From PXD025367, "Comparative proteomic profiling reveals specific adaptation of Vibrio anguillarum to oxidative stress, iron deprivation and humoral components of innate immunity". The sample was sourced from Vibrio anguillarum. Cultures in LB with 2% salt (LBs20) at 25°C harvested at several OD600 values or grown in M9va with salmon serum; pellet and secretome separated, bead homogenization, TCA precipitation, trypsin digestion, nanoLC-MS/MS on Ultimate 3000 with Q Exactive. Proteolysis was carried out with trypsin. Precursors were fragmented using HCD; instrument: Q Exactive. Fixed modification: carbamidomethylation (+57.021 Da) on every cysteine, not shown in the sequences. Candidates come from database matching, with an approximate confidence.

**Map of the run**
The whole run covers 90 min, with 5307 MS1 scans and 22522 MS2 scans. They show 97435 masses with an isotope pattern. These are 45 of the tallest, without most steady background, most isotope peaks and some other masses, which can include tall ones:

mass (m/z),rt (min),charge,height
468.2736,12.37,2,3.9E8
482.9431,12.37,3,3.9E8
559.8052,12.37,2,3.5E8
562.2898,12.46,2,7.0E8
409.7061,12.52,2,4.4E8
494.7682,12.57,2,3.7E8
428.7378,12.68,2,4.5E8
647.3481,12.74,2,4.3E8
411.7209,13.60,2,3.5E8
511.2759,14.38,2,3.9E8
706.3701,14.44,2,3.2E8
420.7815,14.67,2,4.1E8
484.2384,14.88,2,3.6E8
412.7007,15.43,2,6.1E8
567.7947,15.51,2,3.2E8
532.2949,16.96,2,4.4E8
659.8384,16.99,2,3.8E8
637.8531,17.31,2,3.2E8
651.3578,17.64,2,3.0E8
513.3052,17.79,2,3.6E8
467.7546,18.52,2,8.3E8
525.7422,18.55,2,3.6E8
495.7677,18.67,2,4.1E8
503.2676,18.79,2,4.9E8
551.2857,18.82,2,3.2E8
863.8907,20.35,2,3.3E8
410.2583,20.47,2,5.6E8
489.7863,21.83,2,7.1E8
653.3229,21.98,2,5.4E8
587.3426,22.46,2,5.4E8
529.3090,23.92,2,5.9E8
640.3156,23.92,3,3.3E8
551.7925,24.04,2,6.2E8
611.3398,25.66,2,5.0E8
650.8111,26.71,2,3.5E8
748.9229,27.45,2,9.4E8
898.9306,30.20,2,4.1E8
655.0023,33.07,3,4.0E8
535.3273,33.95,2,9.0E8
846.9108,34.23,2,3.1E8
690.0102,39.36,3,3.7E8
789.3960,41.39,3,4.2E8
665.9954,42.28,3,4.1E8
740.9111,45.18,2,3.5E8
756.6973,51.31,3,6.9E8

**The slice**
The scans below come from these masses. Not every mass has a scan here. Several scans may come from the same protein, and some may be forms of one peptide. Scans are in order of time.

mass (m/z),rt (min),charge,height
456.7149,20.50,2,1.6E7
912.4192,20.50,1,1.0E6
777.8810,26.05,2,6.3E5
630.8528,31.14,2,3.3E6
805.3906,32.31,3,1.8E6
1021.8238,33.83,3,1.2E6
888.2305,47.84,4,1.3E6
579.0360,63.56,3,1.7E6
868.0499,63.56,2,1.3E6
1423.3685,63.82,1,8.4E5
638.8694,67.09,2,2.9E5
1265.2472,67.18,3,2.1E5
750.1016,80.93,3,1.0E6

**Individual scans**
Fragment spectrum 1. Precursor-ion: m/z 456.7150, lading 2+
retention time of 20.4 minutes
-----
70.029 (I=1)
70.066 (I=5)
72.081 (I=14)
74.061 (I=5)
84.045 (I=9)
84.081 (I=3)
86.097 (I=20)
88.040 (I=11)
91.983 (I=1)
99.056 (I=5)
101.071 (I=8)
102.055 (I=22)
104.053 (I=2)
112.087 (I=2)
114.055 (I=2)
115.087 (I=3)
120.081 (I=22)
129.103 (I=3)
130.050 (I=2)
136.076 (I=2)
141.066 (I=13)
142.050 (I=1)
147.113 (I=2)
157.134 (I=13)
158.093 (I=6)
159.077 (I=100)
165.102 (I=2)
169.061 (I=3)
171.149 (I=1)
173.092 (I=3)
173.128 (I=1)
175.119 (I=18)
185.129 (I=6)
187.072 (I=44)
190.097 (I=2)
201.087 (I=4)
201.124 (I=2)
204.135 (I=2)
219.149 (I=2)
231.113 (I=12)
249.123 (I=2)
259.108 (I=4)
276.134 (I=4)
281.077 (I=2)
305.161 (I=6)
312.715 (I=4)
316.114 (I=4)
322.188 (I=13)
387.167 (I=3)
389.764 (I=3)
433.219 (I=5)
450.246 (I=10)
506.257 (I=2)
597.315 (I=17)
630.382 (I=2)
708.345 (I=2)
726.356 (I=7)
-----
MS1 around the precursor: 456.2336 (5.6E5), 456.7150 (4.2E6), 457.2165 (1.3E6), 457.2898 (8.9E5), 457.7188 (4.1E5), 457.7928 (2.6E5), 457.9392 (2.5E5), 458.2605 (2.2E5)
Peak annotations: 159.077: a2 | 187.072: b2 | 120.081: immonium F | 102.055: immonium E | 175.119: y1 | 597.315: y4 | 322.188: y2 | 88.040: a1 | 450.246: y3 | 84.045: immonium E-18 | 101.071: immonium Q | 726.356: y5 | 305.161: y2-17 | 158.093: y1-17 | 433.219: y3-17 | 316.114: b3 | 276.134: internal FQ | 201.087: internal AE | 173.092: internal AE-28 | 169.061: b2-18 | 708.345: y5-18 | 112.087: immonium R-17
Ranking:
1) DAEFQFR - 0.98
From: 1,4-alpha-glucan branching protein (EAY07_06435, A0AAW4B1R9)

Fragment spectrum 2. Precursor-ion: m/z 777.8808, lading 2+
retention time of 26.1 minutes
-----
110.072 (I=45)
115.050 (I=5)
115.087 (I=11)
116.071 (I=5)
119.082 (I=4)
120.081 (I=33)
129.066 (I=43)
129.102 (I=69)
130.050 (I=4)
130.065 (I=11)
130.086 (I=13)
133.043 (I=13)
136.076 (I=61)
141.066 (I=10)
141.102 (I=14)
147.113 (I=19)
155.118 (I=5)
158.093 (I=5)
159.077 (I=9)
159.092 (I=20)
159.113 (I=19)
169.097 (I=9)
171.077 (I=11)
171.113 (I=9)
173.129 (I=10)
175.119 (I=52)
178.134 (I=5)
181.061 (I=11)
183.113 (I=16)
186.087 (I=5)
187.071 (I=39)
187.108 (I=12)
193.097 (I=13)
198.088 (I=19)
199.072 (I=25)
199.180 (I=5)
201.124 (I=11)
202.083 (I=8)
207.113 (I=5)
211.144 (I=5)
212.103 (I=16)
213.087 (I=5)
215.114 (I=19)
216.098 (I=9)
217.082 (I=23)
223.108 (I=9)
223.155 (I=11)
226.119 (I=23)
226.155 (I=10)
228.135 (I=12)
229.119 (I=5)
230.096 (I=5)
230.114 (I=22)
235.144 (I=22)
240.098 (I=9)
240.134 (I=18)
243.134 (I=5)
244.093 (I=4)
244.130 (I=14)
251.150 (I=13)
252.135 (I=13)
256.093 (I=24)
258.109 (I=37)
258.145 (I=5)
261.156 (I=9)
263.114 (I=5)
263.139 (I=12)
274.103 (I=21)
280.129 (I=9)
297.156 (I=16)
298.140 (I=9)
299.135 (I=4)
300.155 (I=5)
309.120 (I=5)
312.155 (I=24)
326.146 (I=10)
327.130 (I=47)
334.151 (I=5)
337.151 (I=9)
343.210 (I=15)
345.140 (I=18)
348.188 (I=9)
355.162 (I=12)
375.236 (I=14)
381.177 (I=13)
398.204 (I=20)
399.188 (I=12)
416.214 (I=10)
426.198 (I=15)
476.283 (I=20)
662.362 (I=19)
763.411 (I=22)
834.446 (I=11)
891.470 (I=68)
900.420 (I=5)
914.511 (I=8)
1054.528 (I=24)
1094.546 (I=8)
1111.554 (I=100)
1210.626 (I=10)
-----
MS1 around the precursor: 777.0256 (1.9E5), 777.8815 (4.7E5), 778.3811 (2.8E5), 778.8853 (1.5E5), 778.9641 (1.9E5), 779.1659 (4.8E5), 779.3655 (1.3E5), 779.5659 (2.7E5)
Peak annotations: 1111.554: y10 | 891.470: y8 | 136.076: immonium Y | 175.119: y1 | 327.130: b4-18 | 129.066: b2 | 258.109: b3 | 1054.528: y9 | 256.093: internal GES-18 | 226.119: internal SVG-18 | 763.411: y6 | 230.114: a3 | 274.103: internal GES | 476.283: y4 | 159.092: immonium W | 662.362: y5 | 345.140: b4 | 426.198: b5-18 | 375.236: y3 | 244.130: internal SVG | 834.446: y7 | 1210.626: y11 | 240.098: b3-18 | 158.093: y1-17
Ranking:
1) AGESVGYGATWTSLR - 0.99
From: Alanine racemase (alr, A0AAW4AYC1)

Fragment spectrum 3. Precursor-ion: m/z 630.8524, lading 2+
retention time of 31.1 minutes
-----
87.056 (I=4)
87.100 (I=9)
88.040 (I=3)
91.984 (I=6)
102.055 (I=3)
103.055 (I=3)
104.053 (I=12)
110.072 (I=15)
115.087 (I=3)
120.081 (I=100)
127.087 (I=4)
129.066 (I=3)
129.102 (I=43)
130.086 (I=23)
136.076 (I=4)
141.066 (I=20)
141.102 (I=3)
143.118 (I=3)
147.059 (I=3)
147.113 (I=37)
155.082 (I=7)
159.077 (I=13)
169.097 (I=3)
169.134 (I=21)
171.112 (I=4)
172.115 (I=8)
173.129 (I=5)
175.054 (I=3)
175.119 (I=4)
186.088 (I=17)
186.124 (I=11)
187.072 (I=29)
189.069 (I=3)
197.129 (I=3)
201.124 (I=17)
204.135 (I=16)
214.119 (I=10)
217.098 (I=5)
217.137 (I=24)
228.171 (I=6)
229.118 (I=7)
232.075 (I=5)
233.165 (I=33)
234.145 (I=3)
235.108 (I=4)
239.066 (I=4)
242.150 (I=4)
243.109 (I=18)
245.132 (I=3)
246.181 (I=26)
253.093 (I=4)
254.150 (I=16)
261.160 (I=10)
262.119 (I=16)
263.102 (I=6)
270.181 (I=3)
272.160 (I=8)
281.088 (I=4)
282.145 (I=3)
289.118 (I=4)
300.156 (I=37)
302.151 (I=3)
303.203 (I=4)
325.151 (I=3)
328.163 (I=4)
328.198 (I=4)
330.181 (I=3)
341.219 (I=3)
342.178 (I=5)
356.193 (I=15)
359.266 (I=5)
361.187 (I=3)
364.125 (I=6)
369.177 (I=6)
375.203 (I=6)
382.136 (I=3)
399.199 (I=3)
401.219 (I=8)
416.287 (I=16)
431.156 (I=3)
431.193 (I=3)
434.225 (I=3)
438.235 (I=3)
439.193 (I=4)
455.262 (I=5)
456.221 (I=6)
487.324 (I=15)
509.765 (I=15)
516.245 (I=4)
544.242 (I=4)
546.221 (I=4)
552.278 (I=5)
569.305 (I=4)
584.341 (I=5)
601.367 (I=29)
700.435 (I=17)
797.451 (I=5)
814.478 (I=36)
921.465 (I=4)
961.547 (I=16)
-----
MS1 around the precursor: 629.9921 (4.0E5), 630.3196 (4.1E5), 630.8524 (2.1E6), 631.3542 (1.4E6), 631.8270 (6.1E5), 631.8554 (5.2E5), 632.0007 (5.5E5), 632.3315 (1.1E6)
Peak annotations: 120.081: immonium F | 129.102: y1-18 | 147.113: y1 | 300.156: b3 | 814.478: y8 | 233.165: internal LF-28 | 187.072: b2 | 601.367: y6 | 246.181: y2 | 130.086: y1-17 | 243.109: internal NAG | 700.435: y7 | 186.088: internal NA | 201.124: internal DL-28 | 416.287: y4 | 961.547: y9 | 262.119: internal FN | 487.324: y5 | 356.193: internal NAGI | 159.077: a2 | 186.124: internal NV-28 | 214.119: internal NV | 261.160: internal LF | 272.160: a3 | 229.118: internal DL | 375.203: internal LFN | 228.171: y2-18 | 342.178: internal VNAG | 359.266: y3 | 584.341: y6-17 | 797.451: y8-17 | 242.150: internal AGI | 544.242: b5-17 | 171.112: internal GI | 87.056: immonium N | 328.163: internal NVN | 143.118: internal GI-28 | 361.187: internal FNV | 399.199: internal NVNA | 129.066: internal AG | 341.219: internal AGIV | 270.181: internal GIV | 282.145: b3-18 | 88.040: immonium D
Ranking:
1) ADLFNVNAGIVK - 0.99
From: Malate dehydrogenase (mdh, A0A191W180)

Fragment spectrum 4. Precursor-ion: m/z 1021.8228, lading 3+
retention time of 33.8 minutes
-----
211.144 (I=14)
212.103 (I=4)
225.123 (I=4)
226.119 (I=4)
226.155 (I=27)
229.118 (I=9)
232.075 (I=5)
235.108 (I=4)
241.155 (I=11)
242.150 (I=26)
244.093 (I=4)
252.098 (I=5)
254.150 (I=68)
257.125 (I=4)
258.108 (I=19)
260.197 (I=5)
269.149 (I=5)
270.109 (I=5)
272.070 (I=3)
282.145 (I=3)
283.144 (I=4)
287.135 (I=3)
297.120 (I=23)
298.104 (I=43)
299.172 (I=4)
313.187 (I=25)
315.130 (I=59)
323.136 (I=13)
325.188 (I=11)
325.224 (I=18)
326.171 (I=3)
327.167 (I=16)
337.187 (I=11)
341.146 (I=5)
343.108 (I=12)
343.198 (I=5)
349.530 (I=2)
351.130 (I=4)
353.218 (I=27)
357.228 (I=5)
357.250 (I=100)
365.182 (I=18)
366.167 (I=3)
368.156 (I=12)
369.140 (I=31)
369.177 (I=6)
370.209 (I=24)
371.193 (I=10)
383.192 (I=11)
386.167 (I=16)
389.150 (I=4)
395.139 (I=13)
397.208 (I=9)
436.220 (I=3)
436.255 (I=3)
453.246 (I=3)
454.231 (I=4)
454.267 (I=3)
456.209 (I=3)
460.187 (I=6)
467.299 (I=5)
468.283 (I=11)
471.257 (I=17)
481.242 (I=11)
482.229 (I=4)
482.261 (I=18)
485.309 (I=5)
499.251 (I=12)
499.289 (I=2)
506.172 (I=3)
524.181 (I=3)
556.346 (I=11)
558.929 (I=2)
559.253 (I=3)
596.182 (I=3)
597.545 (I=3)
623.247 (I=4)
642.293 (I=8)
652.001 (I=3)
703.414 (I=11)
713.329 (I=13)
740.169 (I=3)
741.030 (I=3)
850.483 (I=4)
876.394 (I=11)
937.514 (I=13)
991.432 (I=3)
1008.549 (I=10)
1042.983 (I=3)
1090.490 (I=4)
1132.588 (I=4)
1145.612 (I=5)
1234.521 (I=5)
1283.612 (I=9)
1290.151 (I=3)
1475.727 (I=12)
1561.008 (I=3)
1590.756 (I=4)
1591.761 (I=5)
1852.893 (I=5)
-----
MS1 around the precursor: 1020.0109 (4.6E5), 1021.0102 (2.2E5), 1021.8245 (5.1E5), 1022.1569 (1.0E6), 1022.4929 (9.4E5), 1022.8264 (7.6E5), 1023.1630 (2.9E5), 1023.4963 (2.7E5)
Peak annotations: 357.250: y3 | 254.150: internal PGV | 315.130: internal QGE | 353.218: internal PGVV | 313.187: b3 | 370.209: b4 | 297.120: internal QGE-18 | 482.261: internal PGVVE | 471.257: a5 | 395.139: internal CAY | 937.514: y8 | 499.251: b5 | 1475.727: y14 | 383.192: internal EPGV | 556.346: y5 | 481.242: b5-18 | 468.283: y4-17 | 703.414: y6 | 1008.549: y9 | 642.293: internal PGVVEC | 460.187: internal VECA | 467.299: y4-18 | 260.197: y2 | 341.146: internal GEPG | 1145.612: y10 | 1591.761: y15+i | 1852.893: y17 | 485.309: y4 | 1590.756: y15 | 482.229: b5-17 | 389.150: internal VEC | 299.172: internal LQG | 850.483: y7 | 524.181: internal ECAY
Ranking:
1) ALQGEPGVVECAYVDGGSEHASFFAQPIK - 0.99
From: Malate dehydrogenase (mdh, A0A191W180)

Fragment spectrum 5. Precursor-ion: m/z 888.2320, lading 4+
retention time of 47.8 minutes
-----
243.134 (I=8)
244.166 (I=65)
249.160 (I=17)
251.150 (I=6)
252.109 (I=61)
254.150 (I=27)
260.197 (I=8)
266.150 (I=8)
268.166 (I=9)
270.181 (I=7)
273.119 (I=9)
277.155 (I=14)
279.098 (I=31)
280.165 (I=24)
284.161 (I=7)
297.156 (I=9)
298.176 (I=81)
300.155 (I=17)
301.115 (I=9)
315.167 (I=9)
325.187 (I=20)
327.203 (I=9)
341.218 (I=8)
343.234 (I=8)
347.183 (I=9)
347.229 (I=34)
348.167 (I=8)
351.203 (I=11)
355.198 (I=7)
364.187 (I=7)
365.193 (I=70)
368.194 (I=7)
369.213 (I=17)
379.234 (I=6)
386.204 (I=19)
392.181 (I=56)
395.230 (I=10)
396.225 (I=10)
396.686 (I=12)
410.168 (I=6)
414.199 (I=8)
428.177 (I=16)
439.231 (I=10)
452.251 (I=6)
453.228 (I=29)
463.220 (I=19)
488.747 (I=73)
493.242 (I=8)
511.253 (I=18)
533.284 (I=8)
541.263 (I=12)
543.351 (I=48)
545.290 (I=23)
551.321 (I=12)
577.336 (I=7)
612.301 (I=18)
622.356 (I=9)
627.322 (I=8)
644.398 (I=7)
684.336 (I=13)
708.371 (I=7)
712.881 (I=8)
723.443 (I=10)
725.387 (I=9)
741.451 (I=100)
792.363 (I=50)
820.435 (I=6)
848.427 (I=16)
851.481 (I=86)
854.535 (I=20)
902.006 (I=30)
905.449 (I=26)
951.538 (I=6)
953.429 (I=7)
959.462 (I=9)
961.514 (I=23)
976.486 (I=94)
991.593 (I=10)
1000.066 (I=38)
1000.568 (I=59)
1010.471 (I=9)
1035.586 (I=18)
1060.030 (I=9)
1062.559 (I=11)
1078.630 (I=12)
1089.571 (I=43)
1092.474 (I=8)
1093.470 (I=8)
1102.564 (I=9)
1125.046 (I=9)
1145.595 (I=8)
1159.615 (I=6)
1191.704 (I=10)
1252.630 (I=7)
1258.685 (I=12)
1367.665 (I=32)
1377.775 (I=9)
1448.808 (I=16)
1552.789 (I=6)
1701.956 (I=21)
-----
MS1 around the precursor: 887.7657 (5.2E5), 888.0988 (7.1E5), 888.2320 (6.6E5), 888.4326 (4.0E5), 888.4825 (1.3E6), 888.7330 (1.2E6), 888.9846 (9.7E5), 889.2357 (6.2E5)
Peak annotations: 741.451: y7 | 976.486: b10 | 851.481: y17(2+) | 298.176: internal PVT | 488.747: b10(2+) | 365.193: b3 | 252.109: b2 | 1000.568: y20(2+)+i | 392.181: internal LYD | 792.363: b8 | 543.351: y5 | 1089.571: b11 | 1000.066: y20(2+) | 347.229: y3 | 1367.665: b13 | 279.098: internal YD | 902.006: y18(2+) | 453.228: b9(2+) | 254.150: internal PGV | 905.449: b9 | 280.165: internal PVT-18 | 545.290: b11(2+) | 1701.956: y17 | 854.535: y8 | 325.187: internal PGVA | 463.220: internal ALYD | 511.253: internal PGVAAD | 1035.586: y21(2+) | 369.213: internal APVT | 249.160: internal LY-28 | 300.155: internal DLA | 428.177: internal PAGSD | 1448.808: y14 | 277.155: internal LY | 684.336: b13(2+) | 1078.630: y10 | 551.321: internal PVTPGV | 396.686: b8(2+) | 541.263: internal PAGSDL | 395.230: internal PVTP | 991.593: y9 | 1191.704: y11 | 723.443: y7-18 | 396.225: internal PGVAA | 268.166: internal APV | 959.462: b10-17 | 1377.775: y13 | 347.183: b3-18 | 266.150: internal PVS-18 | 260.197: y2 | 348.167: b3-17 | 533.284: b5 | 284.161: internal PVS | 1252.630: b12 | 355.198: internal VTPG | 644.398: y6 | 951.538: y19(2+) | 251.150: internal HL | 452.251: internal PVTPG
Ranking:
1) NHLPAGSDLALYDIAPVTPGVAADLSHIPTPVSIK - 0.99
From: Malate dehydrogenase (mdh, A0A191W180)

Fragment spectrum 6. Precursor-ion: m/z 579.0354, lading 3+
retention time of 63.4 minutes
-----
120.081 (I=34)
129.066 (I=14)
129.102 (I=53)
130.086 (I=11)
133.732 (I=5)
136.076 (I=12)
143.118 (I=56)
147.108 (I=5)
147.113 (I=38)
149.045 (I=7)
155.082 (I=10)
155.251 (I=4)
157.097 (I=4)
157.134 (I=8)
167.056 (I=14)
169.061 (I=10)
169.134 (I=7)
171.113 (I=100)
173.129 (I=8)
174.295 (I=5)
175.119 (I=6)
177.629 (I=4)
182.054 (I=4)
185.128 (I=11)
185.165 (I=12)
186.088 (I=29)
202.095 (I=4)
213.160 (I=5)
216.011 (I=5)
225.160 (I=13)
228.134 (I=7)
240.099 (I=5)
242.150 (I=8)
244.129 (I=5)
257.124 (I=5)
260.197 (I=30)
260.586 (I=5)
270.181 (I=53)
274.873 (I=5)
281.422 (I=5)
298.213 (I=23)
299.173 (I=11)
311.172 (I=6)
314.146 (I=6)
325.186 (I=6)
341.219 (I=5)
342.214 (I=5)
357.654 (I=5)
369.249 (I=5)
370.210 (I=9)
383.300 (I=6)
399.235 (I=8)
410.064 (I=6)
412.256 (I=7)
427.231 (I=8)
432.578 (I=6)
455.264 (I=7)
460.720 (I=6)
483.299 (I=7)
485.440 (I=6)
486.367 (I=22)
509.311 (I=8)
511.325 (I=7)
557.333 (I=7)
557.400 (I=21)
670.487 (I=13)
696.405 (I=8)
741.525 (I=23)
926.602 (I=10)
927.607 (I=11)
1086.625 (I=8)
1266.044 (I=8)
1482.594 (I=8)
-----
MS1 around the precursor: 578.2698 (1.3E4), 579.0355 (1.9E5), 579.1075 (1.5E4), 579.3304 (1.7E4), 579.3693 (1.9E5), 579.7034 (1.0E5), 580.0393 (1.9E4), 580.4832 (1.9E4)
Peak annotations: 171.113: b2 | 143.118: a2 | 129.102: y1-18 | 270.181: b3 | 147.113: y1 | 260.197: y2 | 186.088: internal GQ | 298.213: internal LAL | 741.525: y7 | 486.367: y4 | 557.400: y5 | 129.066: internal GA | 670.487: y6 | 185.165: internal VI-28 | 927.607: y9+i | 185.128: internal AL | 130.086: y1-17 | 299.173: internal IGQ | 926.602: y9 | 370.210: internal IGQA | 696.405: b9 | 242.150: internal IGA | 157.134: internal AL-28 | 511.325: b6 | 228.134: internal GGI | 213.160: internal VI | 341.219: internal AVIG | 369.249: internal ALAL | 257.124: internal GQA
Ranking:
1) VAVIGAAGGIGQALALLLK - 0.99
From: Malate dehydrogenase (mdh, A0A191W180)

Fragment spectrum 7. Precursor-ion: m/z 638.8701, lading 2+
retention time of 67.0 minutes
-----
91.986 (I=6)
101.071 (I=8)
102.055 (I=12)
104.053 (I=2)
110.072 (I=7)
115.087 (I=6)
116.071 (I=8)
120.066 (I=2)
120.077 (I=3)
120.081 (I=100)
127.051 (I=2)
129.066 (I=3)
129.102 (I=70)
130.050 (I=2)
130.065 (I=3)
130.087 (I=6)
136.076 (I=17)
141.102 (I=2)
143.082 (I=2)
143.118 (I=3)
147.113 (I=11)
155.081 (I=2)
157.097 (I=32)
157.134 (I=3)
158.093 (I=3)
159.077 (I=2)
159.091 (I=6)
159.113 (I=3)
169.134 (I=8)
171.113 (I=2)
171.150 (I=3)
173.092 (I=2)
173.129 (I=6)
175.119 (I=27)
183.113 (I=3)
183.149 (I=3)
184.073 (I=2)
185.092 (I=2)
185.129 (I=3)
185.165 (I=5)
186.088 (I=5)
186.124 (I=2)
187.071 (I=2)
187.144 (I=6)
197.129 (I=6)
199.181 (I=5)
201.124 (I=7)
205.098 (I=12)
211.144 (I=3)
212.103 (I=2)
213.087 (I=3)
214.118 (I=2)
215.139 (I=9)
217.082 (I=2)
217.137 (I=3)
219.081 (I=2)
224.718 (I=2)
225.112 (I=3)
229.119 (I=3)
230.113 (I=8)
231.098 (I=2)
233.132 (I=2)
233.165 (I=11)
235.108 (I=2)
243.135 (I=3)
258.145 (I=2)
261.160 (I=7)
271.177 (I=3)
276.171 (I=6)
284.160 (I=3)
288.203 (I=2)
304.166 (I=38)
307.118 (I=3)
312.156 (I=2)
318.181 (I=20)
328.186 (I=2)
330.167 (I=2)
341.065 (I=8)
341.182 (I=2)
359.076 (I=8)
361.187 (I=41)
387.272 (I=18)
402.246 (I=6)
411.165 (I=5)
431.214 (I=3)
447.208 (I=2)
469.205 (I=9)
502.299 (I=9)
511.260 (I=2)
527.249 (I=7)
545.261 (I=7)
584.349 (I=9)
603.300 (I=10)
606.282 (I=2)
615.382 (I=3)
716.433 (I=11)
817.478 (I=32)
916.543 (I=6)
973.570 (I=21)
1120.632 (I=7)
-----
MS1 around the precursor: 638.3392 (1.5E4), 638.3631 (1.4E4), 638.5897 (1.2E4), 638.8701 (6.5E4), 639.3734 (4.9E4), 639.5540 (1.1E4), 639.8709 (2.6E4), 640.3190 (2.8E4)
Peak annotations: 120.081: immonium F | 129.102: a1 | 361.187: b3 | 304.166: b2 | 817.478: y7 | 157.097: b1 | 175.119: y1 | 973.570: y9 | 387.272: y3 | 205.098: internal FG | 716.433: y6 | 502.299: y4 | 215.139: internal TL | 201.124: internal VT | 1120.632: y10 | 187.144: internal TL-28 | 276.171: a2 | 197.129: internal TL-18 | 916.543: y8 | 173.129: internal VT-28 | 158.093: y1-17 | 431.214: internal TTLD | 183.113: internal VT-18 | 615.382: y5 | 271.177: y2-17 | 229.119: internal LD | 312.156: internal TLD-18 | 330.167: internal TLD | 288.203: y2 | 258.145: internal GVT | 328.186: internal LDV
Ranking:
1) [Carbamyl]-LFGVTTLDVIR - 0.90
From: Malate dehydrogenase (mdh, A0A191W180)

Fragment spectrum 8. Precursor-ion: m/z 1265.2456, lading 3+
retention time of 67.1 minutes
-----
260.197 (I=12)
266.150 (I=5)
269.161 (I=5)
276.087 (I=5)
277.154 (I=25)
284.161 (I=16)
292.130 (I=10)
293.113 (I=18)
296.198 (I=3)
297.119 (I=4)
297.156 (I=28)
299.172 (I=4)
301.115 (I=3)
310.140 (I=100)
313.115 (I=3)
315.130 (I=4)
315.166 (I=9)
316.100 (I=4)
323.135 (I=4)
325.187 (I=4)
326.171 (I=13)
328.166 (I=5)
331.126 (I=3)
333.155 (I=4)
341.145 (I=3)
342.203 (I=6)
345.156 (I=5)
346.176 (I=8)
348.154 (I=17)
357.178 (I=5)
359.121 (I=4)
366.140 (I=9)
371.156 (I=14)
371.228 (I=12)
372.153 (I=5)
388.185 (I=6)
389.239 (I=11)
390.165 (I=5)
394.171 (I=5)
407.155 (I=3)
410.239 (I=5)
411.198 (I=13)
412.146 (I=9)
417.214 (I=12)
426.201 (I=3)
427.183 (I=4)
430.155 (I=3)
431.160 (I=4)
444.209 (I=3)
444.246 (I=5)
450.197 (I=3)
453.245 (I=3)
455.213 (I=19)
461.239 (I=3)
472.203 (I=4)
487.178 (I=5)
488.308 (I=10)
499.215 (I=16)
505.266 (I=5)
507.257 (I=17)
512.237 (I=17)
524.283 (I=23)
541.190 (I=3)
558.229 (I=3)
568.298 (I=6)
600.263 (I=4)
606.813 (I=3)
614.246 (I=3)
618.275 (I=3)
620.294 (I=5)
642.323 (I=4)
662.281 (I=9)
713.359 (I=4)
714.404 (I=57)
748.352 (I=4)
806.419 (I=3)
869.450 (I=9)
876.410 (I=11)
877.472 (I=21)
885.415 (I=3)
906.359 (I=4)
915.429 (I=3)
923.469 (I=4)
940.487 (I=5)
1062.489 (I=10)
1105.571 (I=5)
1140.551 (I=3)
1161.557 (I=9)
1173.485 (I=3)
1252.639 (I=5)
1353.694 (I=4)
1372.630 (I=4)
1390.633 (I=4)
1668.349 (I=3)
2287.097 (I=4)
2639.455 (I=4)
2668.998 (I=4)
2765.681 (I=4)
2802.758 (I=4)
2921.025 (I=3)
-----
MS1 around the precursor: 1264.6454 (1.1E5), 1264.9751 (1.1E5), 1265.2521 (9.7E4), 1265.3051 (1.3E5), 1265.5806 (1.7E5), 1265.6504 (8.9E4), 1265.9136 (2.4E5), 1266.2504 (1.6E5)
Peak annotations: 310.140: y2 | 297.156: internal NSL-18 | 277.154: b2 | 293.113: y2-17 | 512.237: y4 | 499.215: internal PSADQ | 371.156: internal DPSA | 876.410: b7 | 292.130: y2-18 | 1062.489: b8 | 1161.557: b9 | 315.166: internal NSL | 662.281: internal PSADQY | 342.203: internal LLD | 487.178: internal DDQQ | 620.294: b5 | 372.153: internal DQQ | 505.266: b4 | 472.203: internal LDDQ | 748.352: b6 | 359.121: internal DDQ | 1390.633: b11 | 315.130: internal ADQ | 299.172: internal IAN | 426.201: internal VNDP | 430.155: internal GEEN | 558.229: internal DQQW | 407.155: internal DQY | 313.115: internal ENS-18 | 331.126: internal ENS | 444.209: internal ENSL
Ranking:
1) YLLDDQQWVNDPSADQYIANGFGEENSLVTTYQ - 0.90
From: 1,4-alpha-glucan branching protein (EAY07_06435, A0AAW4B1R9)
Apparently also in the isolation window: INPAGAPTFAPVSIEEGQDLVFNATFEVYPEVELK, charge 3, m/z 1264.64; its peaks: 260.197: y2 | 325.187: b3 | 389.239: y3 | 453.245: b5 | 488.308: y4 | 524.283: b6 | 714.404: y6 | 869.450: b9 | 877.472: y7 | 940.487: b10 | 1105.571: y9 | 1252.639: y10 | 1353.694: y11

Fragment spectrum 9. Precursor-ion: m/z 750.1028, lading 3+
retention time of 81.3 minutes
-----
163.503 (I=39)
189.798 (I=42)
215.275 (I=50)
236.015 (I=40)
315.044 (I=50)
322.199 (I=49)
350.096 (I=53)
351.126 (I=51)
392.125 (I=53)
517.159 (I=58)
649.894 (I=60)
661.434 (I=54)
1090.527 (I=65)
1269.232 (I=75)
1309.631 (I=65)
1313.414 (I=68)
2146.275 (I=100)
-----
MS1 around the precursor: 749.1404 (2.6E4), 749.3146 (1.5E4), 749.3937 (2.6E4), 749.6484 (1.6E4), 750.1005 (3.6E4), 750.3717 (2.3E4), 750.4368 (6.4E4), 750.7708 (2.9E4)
Peak annotations: -
Ranking: not identified

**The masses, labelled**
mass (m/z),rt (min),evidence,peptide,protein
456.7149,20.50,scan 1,DAEFQFR,"1,4-alpha-glucan branching protein (A0AAW4B1R9)"
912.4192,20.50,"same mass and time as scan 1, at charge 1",DAEFQFR,"1,4-alpha-glucan branching protein (A0AAW4B1R9)"
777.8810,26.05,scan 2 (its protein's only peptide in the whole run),AGESVGYGATWTSLR,alr (rests on one peptide)
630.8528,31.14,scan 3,ADLFNVNAGIVK,mdh
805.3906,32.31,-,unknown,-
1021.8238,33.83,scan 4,ALQGEPGVVECAYVDGGSEHASFFAQPIK,mdh
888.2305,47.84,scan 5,NHLPAGSDLALYDIAPVTPGVAADLSHIPTPVSIK,mdh
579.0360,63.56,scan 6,VAVIGAAGGIGQALALLLK,mdh
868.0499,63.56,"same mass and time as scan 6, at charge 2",VAVIGAAGGIGQALALLLK,mdh
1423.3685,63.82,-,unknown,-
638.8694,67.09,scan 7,[Carbamyl]-LFGVTTLDVIR,mdh
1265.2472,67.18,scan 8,YLLDDQQWVNDPSADQYIANGFGEENSLVTTYQ,"1,4-alpha-glucan branching protein (A0AAW4B1R9)"
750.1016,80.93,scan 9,unknown,-

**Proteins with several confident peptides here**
- Scans 1 and 8: 2 peptides of 1,4-alpha-glucan branching protein (EAY07_06435, A0AAW4B1R9). These scans cover residues 64-103 of its 103 residues.
- Scans 3, 4, 5, 6 and 7: 5 peptides of Malate dehydrogenase (mdh, A0A191W180). These scans cover residues 3-56, 88-99, 143-153 and 241-269 of its 311 residues.